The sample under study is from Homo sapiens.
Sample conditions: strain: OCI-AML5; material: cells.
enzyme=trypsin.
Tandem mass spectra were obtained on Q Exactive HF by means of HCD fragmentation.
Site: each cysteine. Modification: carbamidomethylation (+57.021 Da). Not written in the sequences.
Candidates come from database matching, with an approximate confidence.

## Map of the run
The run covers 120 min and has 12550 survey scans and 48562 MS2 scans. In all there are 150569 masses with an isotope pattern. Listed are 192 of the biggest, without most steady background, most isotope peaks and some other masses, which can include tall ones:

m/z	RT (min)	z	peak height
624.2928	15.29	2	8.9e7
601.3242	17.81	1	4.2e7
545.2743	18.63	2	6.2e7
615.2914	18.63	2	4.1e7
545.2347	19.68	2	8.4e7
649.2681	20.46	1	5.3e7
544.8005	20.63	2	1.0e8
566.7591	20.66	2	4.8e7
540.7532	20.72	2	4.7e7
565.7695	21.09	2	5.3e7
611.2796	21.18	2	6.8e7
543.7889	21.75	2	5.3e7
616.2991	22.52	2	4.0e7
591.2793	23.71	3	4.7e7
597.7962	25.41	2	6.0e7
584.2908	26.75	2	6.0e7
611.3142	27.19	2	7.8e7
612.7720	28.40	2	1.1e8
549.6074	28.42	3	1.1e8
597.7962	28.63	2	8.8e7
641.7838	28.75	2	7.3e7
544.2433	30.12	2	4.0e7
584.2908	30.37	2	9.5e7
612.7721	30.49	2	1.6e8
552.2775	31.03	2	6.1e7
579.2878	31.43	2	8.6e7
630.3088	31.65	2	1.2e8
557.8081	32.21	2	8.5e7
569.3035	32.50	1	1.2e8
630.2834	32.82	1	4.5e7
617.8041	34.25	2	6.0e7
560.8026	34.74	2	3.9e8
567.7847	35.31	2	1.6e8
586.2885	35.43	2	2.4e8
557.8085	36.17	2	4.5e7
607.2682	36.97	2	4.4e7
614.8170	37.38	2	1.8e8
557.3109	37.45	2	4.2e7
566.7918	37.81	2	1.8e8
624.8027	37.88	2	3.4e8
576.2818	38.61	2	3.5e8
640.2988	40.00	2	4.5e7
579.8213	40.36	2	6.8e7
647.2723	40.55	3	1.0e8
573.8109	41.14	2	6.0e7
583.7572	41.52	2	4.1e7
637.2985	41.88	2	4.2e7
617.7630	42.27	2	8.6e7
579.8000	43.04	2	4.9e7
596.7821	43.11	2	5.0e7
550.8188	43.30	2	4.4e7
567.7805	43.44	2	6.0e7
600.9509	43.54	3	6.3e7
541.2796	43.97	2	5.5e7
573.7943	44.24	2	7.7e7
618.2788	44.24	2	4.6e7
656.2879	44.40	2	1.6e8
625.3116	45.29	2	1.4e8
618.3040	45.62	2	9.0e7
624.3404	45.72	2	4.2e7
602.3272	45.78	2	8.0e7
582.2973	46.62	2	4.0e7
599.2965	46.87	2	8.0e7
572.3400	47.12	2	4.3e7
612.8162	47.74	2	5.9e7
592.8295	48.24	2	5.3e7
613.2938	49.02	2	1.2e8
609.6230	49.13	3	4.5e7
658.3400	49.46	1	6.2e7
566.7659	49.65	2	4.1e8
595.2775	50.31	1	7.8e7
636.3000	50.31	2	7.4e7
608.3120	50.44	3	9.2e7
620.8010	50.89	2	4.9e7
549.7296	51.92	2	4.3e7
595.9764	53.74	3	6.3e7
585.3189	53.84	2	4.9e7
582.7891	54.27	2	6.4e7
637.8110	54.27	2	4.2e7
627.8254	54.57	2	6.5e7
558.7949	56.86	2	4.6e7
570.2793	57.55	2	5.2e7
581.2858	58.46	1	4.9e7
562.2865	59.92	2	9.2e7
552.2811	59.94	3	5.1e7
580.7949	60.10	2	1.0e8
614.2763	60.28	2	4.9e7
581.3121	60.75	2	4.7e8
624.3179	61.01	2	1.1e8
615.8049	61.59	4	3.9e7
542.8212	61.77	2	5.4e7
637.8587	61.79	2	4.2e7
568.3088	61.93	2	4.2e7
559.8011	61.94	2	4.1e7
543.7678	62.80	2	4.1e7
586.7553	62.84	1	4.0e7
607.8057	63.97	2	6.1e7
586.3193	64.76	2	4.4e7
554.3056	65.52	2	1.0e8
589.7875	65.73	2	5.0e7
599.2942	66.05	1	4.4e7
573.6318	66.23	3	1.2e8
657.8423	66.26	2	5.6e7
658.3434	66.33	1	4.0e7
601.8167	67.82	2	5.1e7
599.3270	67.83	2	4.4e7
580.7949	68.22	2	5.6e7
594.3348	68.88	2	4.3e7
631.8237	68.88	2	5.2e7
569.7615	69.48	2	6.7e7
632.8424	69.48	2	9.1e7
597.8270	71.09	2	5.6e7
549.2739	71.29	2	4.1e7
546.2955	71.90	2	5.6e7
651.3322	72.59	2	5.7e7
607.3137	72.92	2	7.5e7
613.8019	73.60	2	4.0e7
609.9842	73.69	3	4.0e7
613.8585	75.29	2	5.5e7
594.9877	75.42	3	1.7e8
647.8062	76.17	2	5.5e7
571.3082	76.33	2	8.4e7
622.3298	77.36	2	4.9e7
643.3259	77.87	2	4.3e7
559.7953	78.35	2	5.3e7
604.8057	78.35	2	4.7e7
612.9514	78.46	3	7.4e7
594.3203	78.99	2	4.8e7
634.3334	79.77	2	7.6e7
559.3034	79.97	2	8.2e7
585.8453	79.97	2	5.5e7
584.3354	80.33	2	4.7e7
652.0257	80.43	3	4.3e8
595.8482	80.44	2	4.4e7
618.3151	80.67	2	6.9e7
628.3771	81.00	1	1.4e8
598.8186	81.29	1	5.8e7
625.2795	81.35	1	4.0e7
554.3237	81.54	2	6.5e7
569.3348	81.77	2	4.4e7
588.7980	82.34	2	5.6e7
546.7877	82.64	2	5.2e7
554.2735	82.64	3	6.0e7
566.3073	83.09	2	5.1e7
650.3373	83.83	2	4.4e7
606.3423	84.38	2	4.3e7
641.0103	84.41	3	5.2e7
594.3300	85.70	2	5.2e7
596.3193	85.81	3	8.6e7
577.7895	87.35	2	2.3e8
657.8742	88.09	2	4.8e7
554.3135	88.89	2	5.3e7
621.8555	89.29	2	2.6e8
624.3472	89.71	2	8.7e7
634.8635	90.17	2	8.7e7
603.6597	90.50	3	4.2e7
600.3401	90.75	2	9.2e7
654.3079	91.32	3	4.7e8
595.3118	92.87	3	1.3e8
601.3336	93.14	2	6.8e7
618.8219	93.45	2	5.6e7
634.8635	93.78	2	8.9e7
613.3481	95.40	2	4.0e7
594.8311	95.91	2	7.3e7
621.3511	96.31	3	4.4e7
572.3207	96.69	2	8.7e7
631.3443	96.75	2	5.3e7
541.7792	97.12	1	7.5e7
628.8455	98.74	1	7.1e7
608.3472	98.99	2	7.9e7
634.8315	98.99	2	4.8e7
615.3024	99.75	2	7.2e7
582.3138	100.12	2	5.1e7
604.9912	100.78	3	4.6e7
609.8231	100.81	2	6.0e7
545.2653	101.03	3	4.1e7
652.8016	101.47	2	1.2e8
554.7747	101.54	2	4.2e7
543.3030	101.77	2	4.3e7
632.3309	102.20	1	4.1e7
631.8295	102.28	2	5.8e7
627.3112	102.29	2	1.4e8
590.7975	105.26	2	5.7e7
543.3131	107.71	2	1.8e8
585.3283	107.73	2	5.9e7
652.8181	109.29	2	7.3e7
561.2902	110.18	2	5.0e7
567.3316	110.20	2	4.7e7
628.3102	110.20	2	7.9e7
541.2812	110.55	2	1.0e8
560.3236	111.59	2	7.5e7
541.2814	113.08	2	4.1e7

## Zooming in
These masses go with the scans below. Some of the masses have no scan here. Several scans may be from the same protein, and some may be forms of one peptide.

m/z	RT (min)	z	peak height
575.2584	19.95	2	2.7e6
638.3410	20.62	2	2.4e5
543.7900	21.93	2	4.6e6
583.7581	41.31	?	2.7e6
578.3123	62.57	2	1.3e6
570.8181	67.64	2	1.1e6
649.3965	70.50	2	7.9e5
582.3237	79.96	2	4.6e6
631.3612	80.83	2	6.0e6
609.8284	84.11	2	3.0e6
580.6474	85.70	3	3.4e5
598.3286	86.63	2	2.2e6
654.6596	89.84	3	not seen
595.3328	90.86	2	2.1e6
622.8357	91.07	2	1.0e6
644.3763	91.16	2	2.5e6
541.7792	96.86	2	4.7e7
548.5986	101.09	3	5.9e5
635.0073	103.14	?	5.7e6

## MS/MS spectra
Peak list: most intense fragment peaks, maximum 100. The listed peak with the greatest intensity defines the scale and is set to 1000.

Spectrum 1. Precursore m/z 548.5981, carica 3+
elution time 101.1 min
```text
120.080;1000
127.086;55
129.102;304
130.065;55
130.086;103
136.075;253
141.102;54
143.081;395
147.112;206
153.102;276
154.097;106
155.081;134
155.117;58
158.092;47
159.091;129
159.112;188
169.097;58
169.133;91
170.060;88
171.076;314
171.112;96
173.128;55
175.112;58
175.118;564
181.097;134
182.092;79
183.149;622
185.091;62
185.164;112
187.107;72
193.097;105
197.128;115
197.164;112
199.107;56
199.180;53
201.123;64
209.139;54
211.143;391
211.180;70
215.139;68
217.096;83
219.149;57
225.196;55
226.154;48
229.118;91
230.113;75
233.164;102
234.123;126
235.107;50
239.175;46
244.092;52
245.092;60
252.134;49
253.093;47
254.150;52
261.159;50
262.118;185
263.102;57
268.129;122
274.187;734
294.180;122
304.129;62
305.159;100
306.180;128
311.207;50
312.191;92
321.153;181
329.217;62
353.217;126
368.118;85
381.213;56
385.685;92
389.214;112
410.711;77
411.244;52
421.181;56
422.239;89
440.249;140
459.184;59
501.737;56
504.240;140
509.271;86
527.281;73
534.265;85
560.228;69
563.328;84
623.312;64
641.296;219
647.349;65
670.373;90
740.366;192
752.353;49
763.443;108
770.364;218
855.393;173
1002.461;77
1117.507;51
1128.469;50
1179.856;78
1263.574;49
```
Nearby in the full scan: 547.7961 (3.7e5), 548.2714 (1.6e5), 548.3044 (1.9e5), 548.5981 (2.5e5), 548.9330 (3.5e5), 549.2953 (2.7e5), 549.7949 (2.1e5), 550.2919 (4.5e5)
Labelled peaks: 147.112 y1 +K | 1002.461 y10 | 501.737 y10^2+ | 770.364 b11 | 130.086 y1-NH3 | 329.217 y3-H2O | 129.102 a2
Putative peptide: GVGGSLGGGAGDDAEPLSK (55%)

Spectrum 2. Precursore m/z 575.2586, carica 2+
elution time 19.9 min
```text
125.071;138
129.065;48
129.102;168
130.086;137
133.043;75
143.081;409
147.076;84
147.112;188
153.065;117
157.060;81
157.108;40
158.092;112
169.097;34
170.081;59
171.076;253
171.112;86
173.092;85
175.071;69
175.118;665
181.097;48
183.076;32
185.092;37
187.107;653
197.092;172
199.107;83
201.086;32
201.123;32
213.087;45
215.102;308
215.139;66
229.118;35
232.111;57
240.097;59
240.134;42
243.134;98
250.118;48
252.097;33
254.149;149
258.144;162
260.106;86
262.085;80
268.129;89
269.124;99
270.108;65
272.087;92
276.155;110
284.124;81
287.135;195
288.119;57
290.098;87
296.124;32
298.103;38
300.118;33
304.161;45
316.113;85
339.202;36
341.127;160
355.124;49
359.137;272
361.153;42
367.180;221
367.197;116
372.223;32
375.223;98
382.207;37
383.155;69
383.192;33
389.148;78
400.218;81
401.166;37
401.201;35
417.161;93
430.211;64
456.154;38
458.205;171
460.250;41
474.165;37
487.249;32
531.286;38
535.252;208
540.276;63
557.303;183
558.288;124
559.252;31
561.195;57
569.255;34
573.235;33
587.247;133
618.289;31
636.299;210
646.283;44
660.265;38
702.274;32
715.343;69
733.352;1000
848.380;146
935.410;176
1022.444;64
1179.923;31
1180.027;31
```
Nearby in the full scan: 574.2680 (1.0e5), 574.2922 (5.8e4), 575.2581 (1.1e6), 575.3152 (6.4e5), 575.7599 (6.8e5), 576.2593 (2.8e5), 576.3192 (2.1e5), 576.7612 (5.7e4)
Labelled peaks: 147.112 y1 +K | 276.155 y2 +E | 375.223 y3 +V | 535.252 y4 +C | 636.299 y5 +T | 733.352 y6 +P | 367.180 y6^2+ | 848.380 y7 +D | 935.410 y8 +S | 1022.444 y9 +S | 215.102 b2 +[Delta:H(2)C(2)]-TS | 417.161 b4 +SD | 129.102 y1-H2O | 130.086 y1-NH3 | 258.144 y2-H2O | 618.289 y5-H2O | 715.343 y6-H2O | 197.092 b2-H2O | 284.124 b3-H2O | 187.107 a2 | 272.087 internal-SSD-H2O | 290.098 internal-SSD | 300.118 internal-SDP | 341.127 internal-PTC-H2O | 359.137 internal-PTC | 361.153 internal-TCV | 389.148 internal-CVE | 401.166 internal-SDPT | 458.205 internal-PTCV | 474.165 internal-DPTC | 587.247 internal-PTCVE | 133.043 imm. C(cam)
Putative peptide: [Delta:H(2)C(2)]-TSSDPTCVEK (90%)

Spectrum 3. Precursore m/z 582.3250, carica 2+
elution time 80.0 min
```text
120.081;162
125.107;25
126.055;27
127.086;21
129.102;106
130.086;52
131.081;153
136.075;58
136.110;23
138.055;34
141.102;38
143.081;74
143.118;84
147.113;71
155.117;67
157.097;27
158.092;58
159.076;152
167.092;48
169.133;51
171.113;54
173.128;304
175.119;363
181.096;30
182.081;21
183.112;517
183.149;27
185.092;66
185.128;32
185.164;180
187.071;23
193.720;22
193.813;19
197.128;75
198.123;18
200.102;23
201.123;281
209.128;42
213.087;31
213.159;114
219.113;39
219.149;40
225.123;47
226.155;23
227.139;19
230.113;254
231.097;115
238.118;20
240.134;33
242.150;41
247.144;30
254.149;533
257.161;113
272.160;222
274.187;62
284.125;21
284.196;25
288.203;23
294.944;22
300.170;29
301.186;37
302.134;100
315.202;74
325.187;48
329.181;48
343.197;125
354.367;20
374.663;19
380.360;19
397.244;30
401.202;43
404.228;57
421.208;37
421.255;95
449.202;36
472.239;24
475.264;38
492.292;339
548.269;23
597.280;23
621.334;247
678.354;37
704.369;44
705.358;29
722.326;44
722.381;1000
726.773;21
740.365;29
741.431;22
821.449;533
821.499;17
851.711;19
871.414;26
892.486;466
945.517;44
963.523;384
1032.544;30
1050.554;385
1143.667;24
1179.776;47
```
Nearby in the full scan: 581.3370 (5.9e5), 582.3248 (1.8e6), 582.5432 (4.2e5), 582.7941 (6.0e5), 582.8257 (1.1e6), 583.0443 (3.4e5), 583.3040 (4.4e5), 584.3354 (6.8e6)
Labelled peaks: 175.119 y1 +R | 274.187 y2 +V | 421.255 y3 +F | 492.292 y4 +A | 621.334 y5 +E | 722.381 y6 +T | 821.449 y7 +V | 892.486 y8 +A | 963.523 y9 +A | 1050.554 y10 +S | 201.123 b2 +LS | 272.160 b3 +A | 343.197 b4 +A | 158.092 y1-NH3 | 257.161 y2-NH3 | 404.228 y3-NH3 | 475.264 y4-NH3 | 704.369 y6-H2O | 705.358 y6-NH3 | 945.517 y9-H2O | 1032.544 y10-H2O | 183.112 b2-H2O | 254.149 b3-H2O | 325.187 b4-H2O | 173.128 a2 | 315.202 a4 | 131.081 internal-SA-CO | 143.081 internal-AA | 143.118 internal-AV-CO | 159.076 internal-SA | 171.113 internal-AV | 213.087 internal-TE-H2O | 219.113 internal-AF | 219.149 internal-FV-CO | 230.113 internal-SAA | 231.097 internal-TE | 242.150 internal-AAV | 247.144 internal-FV | 284.125 internal-TEA-H2O | 302.134 internal-TEA | 329.181 internal-SAAV | 401.202 internal-AVTE | 449.202 internal-TEAF | 120.081 imm. F
Putative peptide: LSAAVTEAFVR (99%)

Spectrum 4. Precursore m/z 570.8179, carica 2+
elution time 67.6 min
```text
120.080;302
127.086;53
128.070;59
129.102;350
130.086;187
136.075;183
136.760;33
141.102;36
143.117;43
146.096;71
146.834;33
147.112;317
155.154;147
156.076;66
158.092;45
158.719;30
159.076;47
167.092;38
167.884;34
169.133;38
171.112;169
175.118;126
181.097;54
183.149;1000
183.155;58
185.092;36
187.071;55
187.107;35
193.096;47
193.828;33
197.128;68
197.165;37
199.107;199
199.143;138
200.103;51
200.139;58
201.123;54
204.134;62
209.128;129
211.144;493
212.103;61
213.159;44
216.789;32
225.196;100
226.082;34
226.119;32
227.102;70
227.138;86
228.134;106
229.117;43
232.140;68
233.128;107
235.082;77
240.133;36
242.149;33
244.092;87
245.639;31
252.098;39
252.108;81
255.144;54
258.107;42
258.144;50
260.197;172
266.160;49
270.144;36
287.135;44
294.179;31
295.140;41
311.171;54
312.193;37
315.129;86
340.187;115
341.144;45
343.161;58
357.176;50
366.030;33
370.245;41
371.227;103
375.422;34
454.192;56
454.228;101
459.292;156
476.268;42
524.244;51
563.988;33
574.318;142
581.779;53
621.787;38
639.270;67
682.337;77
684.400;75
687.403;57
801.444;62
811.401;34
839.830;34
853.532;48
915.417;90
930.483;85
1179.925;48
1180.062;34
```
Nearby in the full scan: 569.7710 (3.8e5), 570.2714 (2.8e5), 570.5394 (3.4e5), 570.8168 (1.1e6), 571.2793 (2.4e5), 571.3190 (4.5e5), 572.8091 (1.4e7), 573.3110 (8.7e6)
Labelled peaks: 147.112 y1 +K | 260.197 y2 +L | 459.292 y4 +AQ | 574.318 y5 +D | 687.403 y6 +I | 801.444 y7 +N | 930.483 y8 +E | 211.144 b2 +[Delta:H(2)C(2)]-LA | 340.187 b3 +E | 454.228 b4 +N | 682.337 b6 +ID | 129.102 y1-H2O | 130.086 y1-NH3 | 370.245 y3-H2O | 371.227 y3-NH3 | 183.149 a2 | 312.193 a3 | 315.129 internal-AEN | 343.161 internal-NID | 357.176 internal-ENI
Putative peptide: [Delta:H(2)C(2)]-LAENIDAQLK (85%)

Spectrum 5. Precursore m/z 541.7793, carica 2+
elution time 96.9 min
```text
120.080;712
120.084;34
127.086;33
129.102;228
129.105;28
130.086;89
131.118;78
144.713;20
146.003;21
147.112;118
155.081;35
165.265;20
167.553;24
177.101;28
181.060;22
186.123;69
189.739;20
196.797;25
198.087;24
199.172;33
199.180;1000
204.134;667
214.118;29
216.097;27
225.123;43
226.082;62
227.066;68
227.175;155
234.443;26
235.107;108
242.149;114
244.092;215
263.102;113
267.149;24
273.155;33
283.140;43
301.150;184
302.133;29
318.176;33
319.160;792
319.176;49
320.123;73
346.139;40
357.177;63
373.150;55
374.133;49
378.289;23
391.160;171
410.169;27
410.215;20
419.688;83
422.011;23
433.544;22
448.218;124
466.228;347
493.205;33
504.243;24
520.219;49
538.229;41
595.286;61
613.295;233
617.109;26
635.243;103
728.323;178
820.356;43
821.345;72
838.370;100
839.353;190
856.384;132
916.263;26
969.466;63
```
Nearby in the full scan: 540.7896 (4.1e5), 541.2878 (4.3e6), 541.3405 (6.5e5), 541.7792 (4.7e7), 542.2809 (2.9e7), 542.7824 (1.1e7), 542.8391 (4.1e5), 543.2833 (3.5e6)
Labelled peaks: none made
Putative peptide: not identified

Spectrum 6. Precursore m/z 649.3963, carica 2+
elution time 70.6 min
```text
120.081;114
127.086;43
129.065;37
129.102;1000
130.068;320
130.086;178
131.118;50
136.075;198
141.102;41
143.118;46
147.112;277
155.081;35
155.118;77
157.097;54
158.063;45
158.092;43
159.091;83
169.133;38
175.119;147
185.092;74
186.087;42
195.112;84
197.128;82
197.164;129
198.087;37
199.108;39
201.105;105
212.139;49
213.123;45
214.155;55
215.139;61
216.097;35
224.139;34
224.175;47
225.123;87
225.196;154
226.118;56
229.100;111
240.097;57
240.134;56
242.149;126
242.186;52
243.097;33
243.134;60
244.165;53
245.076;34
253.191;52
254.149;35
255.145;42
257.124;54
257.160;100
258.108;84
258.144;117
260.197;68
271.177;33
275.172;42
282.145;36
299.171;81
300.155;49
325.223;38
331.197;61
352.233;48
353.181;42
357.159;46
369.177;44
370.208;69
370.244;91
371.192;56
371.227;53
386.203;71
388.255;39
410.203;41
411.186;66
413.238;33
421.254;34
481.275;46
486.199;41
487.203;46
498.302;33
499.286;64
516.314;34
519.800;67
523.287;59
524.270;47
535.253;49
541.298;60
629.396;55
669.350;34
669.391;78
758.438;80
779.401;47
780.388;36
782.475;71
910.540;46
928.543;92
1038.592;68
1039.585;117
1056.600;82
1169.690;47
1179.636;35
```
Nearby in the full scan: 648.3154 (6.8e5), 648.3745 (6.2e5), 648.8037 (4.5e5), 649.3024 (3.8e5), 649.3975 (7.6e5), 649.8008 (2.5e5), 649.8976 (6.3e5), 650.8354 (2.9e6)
Labelled peaks: 147.112 y1 +K | 260.197 y2 +I | 388.255 y3 +Q | 516.314 y4 +Q | 629.396 y5 +L | 758.438 y6 +E | 928.543 y8 +GL | 1056.600 y9 +Q | 1169.690 y10 +I | 242.186 b2 +KI | 370.244 b3 +Q | 669.391 b6 +GLE | 782.475 b7 +L | 910.540 b8 +Q | 1038.592 b9 +Q | 519.800 b9^2+ | 129.102 y1-H2O | 130.086 y1-NH3 | 371.227 y3-NH3 | 498.302 y4-H2O | 499.286 y4-NH3 | 1039.585 y9-NH3 | 224.175 b2-H2O | 352.233 b3-H2O | 282.145 internal-GLE-H2O | 299.171 internal-IQG | 300.155 internal-GLE | 353.181 internal-ELQ-H2O | 370.208 internal-LQQ | 371.192 internal-ELQ | 413.238 internal-GLEL
Putative peptide: KIQGLELQQIK (99%)

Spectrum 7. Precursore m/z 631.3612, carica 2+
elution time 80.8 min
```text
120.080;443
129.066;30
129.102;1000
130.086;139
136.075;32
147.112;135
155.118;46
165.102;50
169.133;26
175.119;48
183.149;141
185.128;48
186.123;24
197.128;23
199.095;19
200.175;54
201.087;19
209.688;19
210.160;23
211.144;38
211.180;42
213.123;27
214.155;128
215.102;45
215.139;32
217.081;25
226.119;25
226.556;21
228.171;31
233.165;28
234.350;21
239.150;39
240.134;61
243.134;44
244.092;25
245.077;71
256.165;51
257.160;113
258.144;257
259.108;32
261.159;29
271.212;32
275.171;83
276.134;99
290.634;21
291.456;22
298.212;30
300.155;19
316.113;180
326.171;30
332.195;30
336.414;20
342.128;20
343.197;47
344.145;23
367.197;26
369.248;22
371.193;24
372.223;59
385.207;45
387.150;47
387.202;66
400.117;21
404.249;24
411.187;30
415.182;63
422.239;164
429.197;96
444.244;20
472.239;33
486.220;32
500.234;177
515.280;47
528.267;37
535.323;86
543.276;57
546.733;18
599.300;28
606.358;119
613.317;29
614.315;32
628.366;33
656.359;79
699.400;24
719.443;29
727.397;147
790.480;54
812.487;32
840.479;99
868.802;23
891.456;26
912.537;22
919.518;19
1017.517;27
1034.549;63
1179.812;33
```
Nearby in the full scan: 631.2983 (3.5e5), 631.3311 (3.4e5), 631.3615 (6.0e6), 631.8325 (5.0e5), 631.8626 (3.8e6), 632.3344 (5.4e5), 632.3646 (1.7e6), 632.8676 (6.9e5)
Labelled peaks: 147.112 y1 +K | 275.171 y2 +Q | 422.239 y3 +F | 535.323 y4 +L | 606.358 y5 +A | 719.443 y6 +I | 790.480 y7 +A | 919.518 y8 +E | 1034.549 y9 +D | 228.171 b2 +KV | 343.197 b3 +D | 472.239 b4 +E | 543.276 b5 +A | 656.359 b6 +I | 727.397 b7 +A | 840.479 b8 +L | 129.102 y1-H2O | 130.086 y1-NH3 | 257.160 y2-H2O | 258.144 y2-NH3 | 1017.517 y9-NH3 | 210.160 b2-H2O | 211.144 b2-NH3 | 326.171 b3-NH3 | 200.175 a2 | 444.244 a4 | 515.280 a5 | 628.366 a6 | 699.400 a7 | 812.487 a8 | 256.165 internal-AIA | 298.212 internal-IAL | 316.113 internal-DEA | 332.195 internal-ALF | 344.145 internal-VDE | 369.248 internal-AIAL | 385.207 internal-EAIA | 415.182 internal-VDEA | 429.197 internal-DEAI | 120.080 imm. F
Putative peptide: KVDEAIALFQK (99%)

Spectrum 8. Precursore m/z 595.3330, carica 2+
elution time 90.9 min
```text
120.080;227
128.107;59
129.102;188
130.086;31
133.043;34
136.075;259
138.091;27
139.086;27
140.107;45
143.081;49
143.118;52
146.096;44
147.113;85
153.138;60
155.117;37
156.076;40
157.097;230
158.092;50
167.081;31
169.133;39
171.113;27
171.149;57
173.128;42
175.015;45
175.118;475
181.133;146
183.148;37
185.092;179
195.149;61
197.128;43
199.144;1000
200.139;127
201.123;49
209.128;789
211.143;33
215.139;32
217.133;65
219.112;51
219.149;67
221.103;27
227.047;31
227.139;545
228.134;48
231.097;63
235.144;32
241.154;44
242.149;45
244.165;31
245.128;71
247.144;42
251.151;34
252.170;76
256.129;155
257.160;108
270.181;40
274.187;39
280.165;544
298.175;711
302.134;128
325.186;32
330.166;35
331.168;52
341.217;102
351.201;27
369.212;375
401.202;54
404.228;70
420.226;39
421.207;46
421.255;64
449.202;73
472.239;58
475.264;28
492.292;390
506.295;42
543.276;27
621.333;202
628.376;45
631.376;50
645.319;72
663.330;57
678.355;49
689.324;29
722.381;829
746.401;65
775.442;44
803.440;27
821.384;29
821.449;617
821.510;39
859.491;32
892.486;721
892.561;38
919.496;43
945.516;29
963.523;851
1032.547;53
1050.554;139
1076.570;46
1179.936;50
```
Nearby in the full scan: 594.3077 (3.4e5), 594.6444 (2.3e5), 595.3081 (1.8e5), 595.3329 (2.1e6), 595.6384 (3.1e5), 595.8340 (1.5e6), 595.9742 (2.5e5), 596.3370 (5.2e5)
Compared with scan 3, this peptide measures about 26.02 Da heavier. Shared peaks include that scan's y3, y4, y5, y6, y7, y8, y9 and y10. Shifted by that mass: scan 3's b2 to 227.139, b3 to 298.175, b4 to 369.212.
Labelled peaks: 175.118 y1 +R | 274.187 y2 +V | 421.255 y3 +F | 492.292 y4 +A | 621.333 y5 +E | 722.381 y6 +T | 821.449 y7 +V | 892.486 y8 +A | 963.523 y9 +A | 1050.554 y10 +S | 140.107 b1 +[Delta:H(2)C(2)]-L | 227.139 b2 +S | 298.175 b3 +A | 369.212 b4 +A | 158.092 y1-NH3 | 257.160 y2-NH3 | 404.228 y3-NH3 | 475.264 y4-NH3 | 803.440 y7-H2O | 945.516 y9-H2O | 1032.547 y10-H2O | 209.128 b2-H2O | 280.165 b3-H2O | 351.201 b4-H2O | 199.144 a2 | 270.181 a3 | 341.217 a4 | 143.081 internal-AA | 143.118 internal-AV-CO | 171.113 internal-AV | 173.128 internal-VT-CO | 201.123 internal-VT | 219.112 internal-AF | 219.149 internal-FV-CO | 231.097 internal-TE | 242.149 internal-AAV | 247.144 internal-FV | 302.134 internal-TEA | 330.166 internal-VTE | 401.202 internal-AVTE | 449.202 internal-TEAF | 120.080 imm. F
Putative peptide: [Delta:H(2)C(2)]-LSAAVTEAFVR (85%)

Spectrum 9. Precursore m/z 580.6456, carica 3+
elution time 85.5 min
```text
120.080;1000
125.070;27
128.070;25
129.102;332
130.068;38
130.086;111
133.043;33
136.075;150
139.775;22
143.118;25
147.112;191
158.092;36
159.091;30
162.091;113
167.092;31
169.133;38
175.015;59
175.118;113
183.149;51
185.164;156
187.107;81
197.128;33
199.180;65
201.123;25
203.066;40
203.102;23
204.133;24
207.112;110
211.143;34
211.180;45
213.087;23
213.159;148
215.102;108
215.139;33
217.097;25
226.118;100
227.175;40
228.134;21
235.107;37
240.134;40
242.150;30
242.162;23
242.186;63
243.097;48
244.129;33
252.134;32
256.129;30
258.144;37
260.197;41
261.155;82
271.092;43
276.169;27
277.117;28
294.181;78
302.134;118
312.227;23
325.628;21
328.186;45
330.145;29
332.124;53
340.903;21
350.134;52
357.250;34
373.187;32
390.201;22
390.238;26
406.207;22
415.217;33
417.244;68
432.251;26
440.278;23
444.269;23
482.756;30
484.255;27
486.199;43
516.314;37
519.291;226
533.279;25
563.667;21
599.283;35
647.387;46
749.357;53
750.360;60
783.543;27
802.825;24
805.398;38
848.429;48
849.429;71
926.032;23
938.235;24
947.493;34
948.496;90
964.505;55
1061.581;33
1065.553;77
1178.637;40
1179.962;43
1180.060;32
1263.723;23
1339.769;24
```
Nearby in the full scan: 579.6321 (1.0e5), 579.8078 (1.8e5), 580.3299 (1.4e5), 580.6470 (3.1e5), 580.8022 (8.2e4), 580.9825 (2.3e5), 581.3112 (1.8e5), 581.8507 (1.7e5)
Labelled peaks: 147.112 y1 +K | 294.181 y2 +F | 519.291 y4 +PQ | 647.387 y5 +K | 482.756 y8^2+ +TSE | 1065.553 y9 +T | 533.279 y9^2+ | 1178.637 y10 +L | 235.107 b2 +FS | 350.134 b3 +D | 129.102 y1-H2O | 130.086 y1-NH3 | 276.169 y2-H2O | 217.097 b2-H2O | 332.124 b3-H2O | 207.112 a2 | 302.134 internal-SDV | 328.186 internal-DVL | 373.187 internal-PQF | 415.217 internal-SDVL | 120.080 imm. F
Putative peptide: FSDVLLTTSEKPQFK (99%)

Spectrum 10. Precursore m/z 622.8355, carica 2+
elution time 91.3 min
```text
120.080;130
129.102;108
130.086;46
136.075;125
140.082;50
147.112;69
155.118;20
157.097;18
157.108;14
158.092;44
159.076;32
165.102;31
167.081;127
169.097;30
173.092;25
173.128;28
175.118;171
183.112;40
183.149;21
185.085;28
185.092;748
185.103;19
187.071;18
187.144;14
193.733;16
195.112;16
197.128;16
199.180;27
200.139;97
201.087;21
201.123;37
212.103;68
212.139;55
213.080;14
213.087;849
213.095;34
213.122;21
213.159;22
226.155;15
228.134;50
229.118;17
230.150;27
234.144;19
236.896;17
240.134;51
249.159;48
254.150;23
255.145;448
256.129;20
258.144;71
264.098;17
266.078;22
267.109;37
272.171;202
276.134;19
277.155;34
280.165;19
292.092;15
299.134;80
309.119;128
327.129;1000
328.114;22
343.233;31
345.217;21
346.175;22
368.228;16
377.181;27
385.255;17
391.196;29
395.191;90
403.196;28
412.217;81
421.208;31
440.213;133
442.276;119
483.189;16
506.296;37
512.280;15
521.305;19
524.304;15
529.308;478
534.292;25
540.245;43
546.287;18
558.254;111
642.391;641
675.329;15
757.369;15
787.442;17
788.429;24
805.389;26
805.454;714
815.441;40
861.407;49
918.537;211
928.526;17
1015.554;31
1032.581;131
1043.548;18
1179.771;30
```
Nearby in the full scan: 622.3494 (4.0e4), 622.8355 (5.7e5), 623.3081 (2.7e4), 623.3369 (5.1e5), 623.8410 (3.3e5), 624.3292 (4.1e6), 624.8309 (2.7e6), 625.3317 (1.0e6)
Labelled peaks: 175.118 y1 +R | 272.171 y2 +P | 385.255 y3 +L | 442.276 y4 +G | 529.308 y5 +S | 642.391 y6 +I | 805.454 y7 +Y | 918.537 y8 +L | 1032.581 y9 +N | 213.087 b2 +[Delta:H(2)C(2)]-DA | 327.129 b3 +N | 440.213 b4 +L | 157.108 y1-H2O | 158.092 y1-NH3 | 255.145 y2-NH3 | 368.228 y3-NH3 | 512.280 y5-NH3 | 787.442 y7-H2O | 788.429 y7-NH3 | 1015.554 y9-NH3 | 309.119 b3-H2O | 185.092 a2 | 299.134 a3 | 412.217 a4 | 173.128 internal-IS-CO | 183.112 internal-IS-H2O | 200.139 internal-NL-CO | 201.123 internal-IS | 228.134 internal-NL | 240.134 internal-ISG-H2O | 249.159 internal-LY-CO | 258.144 internal-ISG | 277.155 internal-LY | 391.196 internal-NLY | 421.208 internal-YISG | 136.075 imm. Y
Putative peptide: [Delta:H(2)C(2)]-DANLYISGLPR (85%)

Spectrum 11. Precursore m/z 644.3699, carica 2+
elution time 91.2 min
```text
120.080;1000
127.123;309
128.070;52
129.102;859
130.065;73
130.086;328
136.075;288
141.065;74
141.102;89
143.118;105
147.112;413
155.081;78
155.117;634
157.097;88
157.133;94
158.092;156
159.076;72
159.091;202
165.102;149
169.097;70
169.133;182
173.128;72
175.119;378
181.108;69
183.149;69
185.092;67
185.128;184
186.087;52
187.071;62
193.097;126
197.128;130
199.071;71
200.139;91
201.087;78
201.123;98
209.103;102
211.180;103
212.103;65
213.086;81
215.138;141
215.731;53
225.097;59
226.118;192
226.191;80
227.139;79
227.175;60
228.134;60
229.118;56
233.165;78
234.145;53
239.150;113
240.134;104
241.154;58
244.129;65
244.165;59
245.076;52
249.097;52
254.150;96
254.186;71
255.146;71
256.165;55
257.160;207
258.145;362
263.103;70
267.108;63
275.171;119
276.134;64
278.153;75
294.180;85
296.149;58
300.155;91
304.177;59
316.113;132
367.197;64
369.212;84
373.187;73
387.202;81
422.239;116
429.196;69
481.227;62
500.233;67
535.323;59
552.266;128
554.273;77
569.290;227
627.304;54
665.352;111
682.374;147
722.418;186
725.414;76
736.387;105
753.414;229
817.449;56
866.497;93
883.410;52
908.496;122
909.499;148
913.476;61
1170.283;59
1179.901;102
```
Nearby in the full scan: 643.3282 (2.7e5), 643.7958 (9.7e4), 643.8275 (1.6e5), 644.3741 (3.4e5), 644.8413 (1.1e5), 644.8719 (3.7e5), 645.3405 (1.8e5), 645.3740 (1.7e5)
Relative to scan 7, the neutral mass is about 26.02 Da heavier. Recurring here: scan 7's y1, y2, y3 and y4. Shifted by that mass: scan 7's b2 to 254.186, b3 to 369.212, b5 to 569.290, b6 to 682.374, b7 to 753.414.
Labelled peaks: 147.112 y1 +K | 275.171 y2 +Q | 422.239 y3 +F | 535.323 y4 +L | 155.117 b1 +[Delta:H(2)C(2)]-K | 254.186 b2 +V | 369.212 b3 +D | 569.290 b5 +EA | 682.374 b6 +I | 753.414 b7 +A | 866.497 b8 +L | 129.102 y1-H2O | 130.086 y1-NH3 | 257.160 y2-H2O | 258.145 y2-NH3 | 481.227 b4-NH3 | 552.266 b5-NH3 | 665.352 b6-NH3 | 736.387 b7-NH3 | 127.123 a1 | 226.191 a2 | 725.414 a7 | 256.165 internal-AIA | 316.113 internal-DEA | 429.196 internal-DEAI | 120.080 imm. F
Putative peptide: [Delta:H(2)C(2)]-KVDEAIALFQK (80%)

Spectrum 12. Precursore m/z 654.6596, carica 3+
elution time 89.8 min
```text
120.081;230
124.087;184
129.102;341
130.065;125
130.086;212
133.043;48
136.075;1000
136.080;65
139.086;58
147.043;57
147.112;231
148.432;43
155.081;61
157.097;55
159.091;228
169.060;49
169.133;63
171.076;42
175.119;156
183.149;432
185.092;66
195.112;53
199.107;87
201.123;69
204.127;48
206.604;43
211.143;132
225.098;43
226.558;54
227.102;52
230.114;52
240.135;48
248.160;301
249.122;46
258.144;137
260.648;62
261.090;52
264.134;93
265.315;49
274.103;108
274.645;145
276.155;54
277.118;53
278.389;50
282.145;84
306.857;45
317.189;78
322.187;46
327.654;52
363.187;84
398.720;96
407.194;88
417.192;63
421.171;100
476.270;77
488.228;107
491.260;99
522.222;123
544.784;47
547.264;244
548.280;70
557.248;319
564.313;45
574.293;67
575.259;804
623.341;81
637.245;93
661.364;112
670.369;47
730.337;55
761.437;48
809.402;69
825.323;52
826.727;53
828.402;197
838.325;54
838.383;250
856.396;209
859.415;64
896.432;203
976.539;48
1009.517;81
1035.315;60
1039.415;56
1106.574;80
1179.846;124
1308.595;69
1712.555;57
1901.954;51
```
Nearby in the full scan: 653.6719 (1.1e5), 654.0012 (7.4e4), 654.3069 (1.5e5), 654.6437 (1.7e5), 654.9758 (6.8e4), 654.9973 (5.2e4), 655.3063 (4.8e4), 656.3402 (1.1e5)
Labelled peaks: 147.112 y1 +K | 248.160 y2 +T | 363.187 y3 +D | 476.270 y4 +L | 623.341 y5 +F | 809.402 y7 +GE | 896.432 y8 +S | 1009.517 y9 +L | 1106.574 y10 +P | 417.192 b3 +REM | 488.228 b4 +A | 575.259 b5 +S | 856.396 b8 +PPS | 129.102 y1-H2O | 130.086 y1-NH3 | 544.784 y10-H2O^2+ | 557.248 b5-H2O | 327.654 b6-H2O^2+ | 838.383 b8-H2O | 547.264 a5 | 828.402 a8 | 240.135 internal-LSG-H2O | 258.144 internal-LSG | 264.134 internal-SPP-H2O | 274.103 internal-SGE | 282.145 internal-SPP | 421.171 internal-SGEF | 120.081 imm. F
Putative peptide: REMASPPSPLSGEFLDTK (99%)

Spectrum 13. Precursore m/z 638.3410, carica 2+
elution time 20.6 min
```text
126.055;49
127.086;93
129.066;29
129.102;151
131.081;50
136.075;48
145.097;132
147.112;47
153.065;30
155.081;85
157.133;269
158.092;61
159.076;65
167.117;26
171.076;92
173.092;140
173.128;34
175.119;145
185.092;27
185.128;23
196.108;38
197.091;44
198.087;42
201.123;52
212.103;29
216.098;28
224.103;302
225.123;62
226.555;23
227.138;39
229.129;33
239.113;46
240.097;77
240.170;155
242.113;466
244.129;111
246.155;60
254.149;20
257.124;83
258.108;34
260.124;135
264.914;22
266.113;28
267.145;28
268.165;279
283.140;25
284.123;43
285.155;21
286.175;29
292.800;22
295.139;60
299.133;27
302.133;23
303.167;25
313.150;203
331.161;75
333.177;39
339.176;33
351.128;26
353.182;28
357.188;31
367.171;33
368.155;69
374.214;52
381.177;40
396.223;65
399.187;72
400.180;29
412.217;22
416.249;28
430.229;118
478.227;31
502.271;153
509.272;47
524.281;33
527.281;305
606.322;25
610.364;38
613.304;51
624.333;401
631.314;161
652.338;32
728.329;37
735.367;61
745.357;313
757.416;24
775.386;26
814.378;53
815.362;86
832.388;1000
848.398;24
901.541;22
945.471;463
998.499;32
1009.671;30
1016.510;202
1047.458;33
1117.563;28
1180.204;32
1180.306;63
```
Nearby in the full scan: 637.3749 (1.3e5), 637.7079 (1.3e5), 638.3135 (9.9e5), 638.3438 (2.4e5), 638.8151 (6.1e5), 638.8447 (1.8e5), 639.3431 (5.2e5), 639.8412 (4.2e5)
Labelled peaks: 147.112 y1 +K | 333.177 y3 +GE | 430.229 y4 +P | 527.281 y5 +P | 624.333 y6 +P | 268.165 b2 +[Delta:H(2)C(2)]-IQ | 396.223 b3 +Q | 524.281 b4 +Q | 652.338 b5 +Q | 129.102 y1-H2O | 412.217 y4-H2O | 509.272 y5-H2O | 606.322 y6-H2O | 735.367 y7-NH3 | 240.170 a2
Putative peptide: [Delta:H(2)C(2)]-IQQQQPPPGEK (90%)

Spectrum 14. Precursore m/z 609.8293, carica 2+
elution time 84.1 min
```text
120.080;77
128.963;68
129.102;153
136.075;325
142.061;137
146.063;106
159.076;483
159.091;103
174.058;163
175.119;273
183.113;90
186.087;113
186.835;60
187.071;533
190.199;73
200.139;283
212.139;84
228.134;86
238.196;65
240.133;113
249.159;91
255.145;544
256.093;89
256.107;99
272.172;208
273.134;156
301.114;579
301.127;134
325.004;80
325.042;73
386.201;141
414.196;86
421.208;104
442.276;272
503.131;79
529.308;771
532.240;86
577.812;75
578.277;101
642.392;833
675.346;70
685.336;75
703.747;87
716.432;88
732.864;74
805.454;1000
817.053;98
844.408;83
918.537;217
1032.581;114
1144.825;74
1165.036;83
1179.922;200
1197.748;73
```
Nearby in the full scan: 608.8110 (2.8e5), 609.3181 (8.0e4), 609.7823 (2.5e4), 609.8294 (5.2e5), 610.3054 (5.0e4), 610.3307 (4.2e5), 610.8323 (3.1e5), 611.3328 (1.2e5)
Against scan 10, the neutral mass is about 26.01 Da lighter. Shared peaks include scan 10's y1, y2, y4, y5, y6, y7, y8 and y9. Shifted by that mass: that scan's b2 to 187.071, b3 to 301.114, b4 to 414.196.
Labelled peaks: 175.119 y1 +R | 272.172 y2 +P | 442.276 y4 +GL | 529.308 y5 +S | 642.392 y6 +I | 805.454 y7 +Y | 918.537 y8 +L | 1032.581 y9 +N | 187.071 b2 +DA | 301.114 b3 +N | 414.196 b4 +L | 255.145 y2-NH3 | 159.076 a2 | 386.201 a4 | 186.087 internal-AN | 200.139 internal-NL-CO | 228.134 internal-NL | 421.208 internal-YISG | 136.075 imm. Y
Putative peptide: DANLYISGLPR (99%)

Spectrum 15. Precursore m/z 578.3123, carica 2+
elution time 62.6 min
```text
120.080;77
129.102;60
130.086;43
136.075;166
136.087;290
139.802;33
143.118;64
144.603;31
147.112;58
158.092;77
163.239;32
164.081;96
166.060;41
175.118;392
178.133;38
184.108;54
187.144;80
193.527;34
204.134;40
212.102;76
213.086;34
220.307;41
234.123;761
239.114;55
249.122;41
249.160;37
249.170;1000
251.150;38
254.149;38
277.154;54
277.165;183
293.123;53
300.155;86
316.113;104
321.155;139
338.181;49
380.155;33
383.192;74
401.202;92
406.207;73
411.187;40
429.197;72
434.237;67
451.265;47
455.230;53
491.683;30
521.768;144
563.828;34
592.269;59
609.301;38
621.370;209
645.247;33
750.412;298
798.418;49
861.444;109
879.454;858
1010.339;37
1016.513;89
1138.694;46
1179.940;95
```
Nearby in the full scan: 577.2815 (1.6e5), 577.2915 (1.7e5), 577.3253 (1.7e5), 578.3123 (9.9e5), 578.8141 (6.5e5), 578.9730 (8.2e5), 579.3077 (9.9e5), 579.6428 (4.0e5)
Labelled peaks: 175.118 y1 +R | 338.181 y2 +Y | 451.265 y3 +I | 621.370 y5 +GI | 750.412 y6 +E | 879.454 y7 +E | 1016.513 y8 +H | 277.165 b2 +[Delta:H(2)C(2)]-LH | 406.207 b3 +E | 592.269 b5 +EG | 158.092 y1-NH3 | 321.155 y2-NH3 | 434.237 y3-NH3 | 861.444 y7-H2O | 249.170 a2 | 249.160 internal-IY-CO | 277.154 internal-IY | 300.155 internal-EGI | 316.113 internal-EEG | 429.197 internal-EEGI | 136.075 imm. Y
Putative peptide: [Delta:H(2)C(2)]-LHEEGIIYR (90%)

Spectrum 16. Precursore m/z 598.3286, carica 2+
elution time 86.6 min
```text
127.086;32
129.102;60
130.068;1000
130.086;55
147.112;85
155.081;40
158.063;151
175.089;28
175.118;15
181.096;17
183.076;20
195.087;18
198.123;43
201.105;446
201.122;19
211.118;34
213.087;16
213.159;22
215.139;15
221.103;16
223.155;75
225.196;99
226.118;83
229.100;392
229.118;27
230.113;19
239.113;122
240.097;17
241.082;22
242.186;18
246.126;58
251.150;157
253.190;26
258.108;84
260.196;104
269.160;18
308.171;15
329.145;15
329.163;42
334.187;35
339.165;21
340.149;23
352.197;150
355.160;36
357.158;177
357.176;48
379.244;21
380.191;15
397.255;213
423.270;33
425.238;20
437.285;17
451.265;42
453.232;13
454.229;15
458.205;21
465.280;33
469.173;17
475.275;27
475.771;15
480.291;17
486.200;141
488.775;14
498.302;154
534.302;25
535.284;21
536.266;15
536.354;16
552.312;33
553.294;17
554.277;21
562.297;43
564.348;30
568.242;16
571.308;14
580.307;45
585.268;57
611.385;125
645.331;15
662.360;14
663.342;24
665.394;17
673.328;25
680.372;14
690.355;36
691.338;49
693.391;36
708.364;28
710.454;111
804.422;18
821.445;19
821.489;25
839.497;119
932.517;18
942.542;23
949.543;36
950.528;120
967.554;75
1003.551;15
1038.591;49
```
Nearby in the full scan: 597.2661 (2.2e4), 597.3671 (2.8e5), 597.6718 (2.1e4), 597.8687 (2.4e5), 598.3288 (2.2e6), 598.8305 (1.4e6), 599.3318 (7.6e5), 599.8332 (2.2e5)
Labelled peaks: 147.112 y1 +K | 260.196 y2 +L | 397.255 y3 +H | 498.302 y4 +T | 611.385 y5 +L | 710.454 y6 +V | 839.497 y7 +E | 967.554 y8 +Q | 1038.591 y9 +A | 158.063 b1 +[Delta:H(2)C(2)]-M | 229.100 b2 +A | 357.158 b3 +Q | 486.200 b4 +E | 585.268 b5 +V | 129.102 y1-H2O | 130.086 y1-NH3 | 242.186 y2-H2O | 379.244 y3-H2O | 480.291 y4-H2O | 821.489 y7-H2O | 949.543 y8-H2O | 950.528 y8-NH3 | 475.275 y8-H2O^2+ | 475.771 y8-NH3^2+ | 469.173 b4-NH3 | 568.242 b5-NH3 | 130.068 a1 | 201.105 a2 | 329.163 a3 | 458.205 a4 | 201.122 internal-EV-CO | 211.118 internal-TH-CO | 213.159 internal-VL | 215.139 internal-LT | 221.103 internal-TH-H2O | 223.155 internal-HL-CO | 229.118 internal-EV | 230.113 internal-QE-CO | 239.113 internal-TH | 240.097 internal-QE-H2O | 251.150 internal-HL | 258.108 internal-QE | 329.145 internal-AQE | 334.187 internal-LTH-H2O | 339.165 internal-QEV-H2O | 352.197 internal-LTH | 357.176 internal-QEV | 451.265 internal-VLTH | 465.280 internal-LTHL
Putative peptide: [Delta:H(2)C(2)]-MAQEVLTHLK (90%)

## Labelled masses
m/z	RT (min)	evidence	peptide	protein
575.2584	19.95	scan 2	[Delta:H(2)C(2)]-TSSDPTCVEK	XPO1
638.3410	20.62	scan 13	[Delta:H(2)C(2)]-IQQQQPPPGEK	VARS1
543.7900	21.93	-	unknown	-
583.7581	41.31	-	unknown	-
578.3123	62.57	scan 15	[Delta:H(2)C(2)]-LHEEGIIYR	VARS1
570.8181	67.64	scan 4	[Delta:H(2)C(2)]-LAENIDAQLK	NUP62
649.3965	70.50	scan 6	KIQGLELQQIK	PXK
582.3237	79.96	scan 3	LSAAVTEAFVR	VARS1
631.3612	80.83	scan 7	KVDEAIALFQK	VARS1
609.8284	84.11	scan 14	DANLYISGLPR	ELAVL1
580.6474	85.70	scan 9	FSDVLLTTSEKPQFK	PXK
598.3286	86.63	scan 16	[Delta:H(2)C(2)]-MAQEVLTHLK	XPO1
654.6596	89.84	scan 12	REMASPPSPLSGEFLDTK	LILRB4 (or a close relative)
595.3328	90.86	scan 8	[Delta:H(2)C(2)]-LSAAVTEAFVR	VARS1
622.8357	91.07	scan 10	[Delta:H(2)C(2)]-DANLYISGLPR	ELAVL1
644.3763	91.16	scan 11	[Delta:H(2)C(2)]-KVDEAIALFQK (uncertain)	VARS1, if the peptide is right
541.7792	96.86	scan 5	unknown	-
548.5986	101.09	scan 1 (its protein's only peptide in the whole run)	GVGGSLGGGAGDDAEPLSK (uncertain)	ADCYAP1, if the peptide is right (rests on one peptide)
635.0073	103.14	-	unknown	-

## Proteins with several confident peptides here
- Scans 2 and 16: 2 peptides of Exportin-1 (XPO1, O14980). These scans cover residues 45-54 and 113-122 of its 1071 residues.
- Scans 3, 7, 8, 13 and 15: 4 peptides of Valine--tRNA ligase (VARS1, P26640). These scans cover residues 253-263, 451-470 and 1252-1262 of its 1264 residues. Scan 11 may belong here too.
- Scans 6 and 9: 2 peptides of PX domain-containing protein kinase-like protein (PXK, Q7Z7A4). These scans cover residues 256-266 and 396-410 of its 578 residues.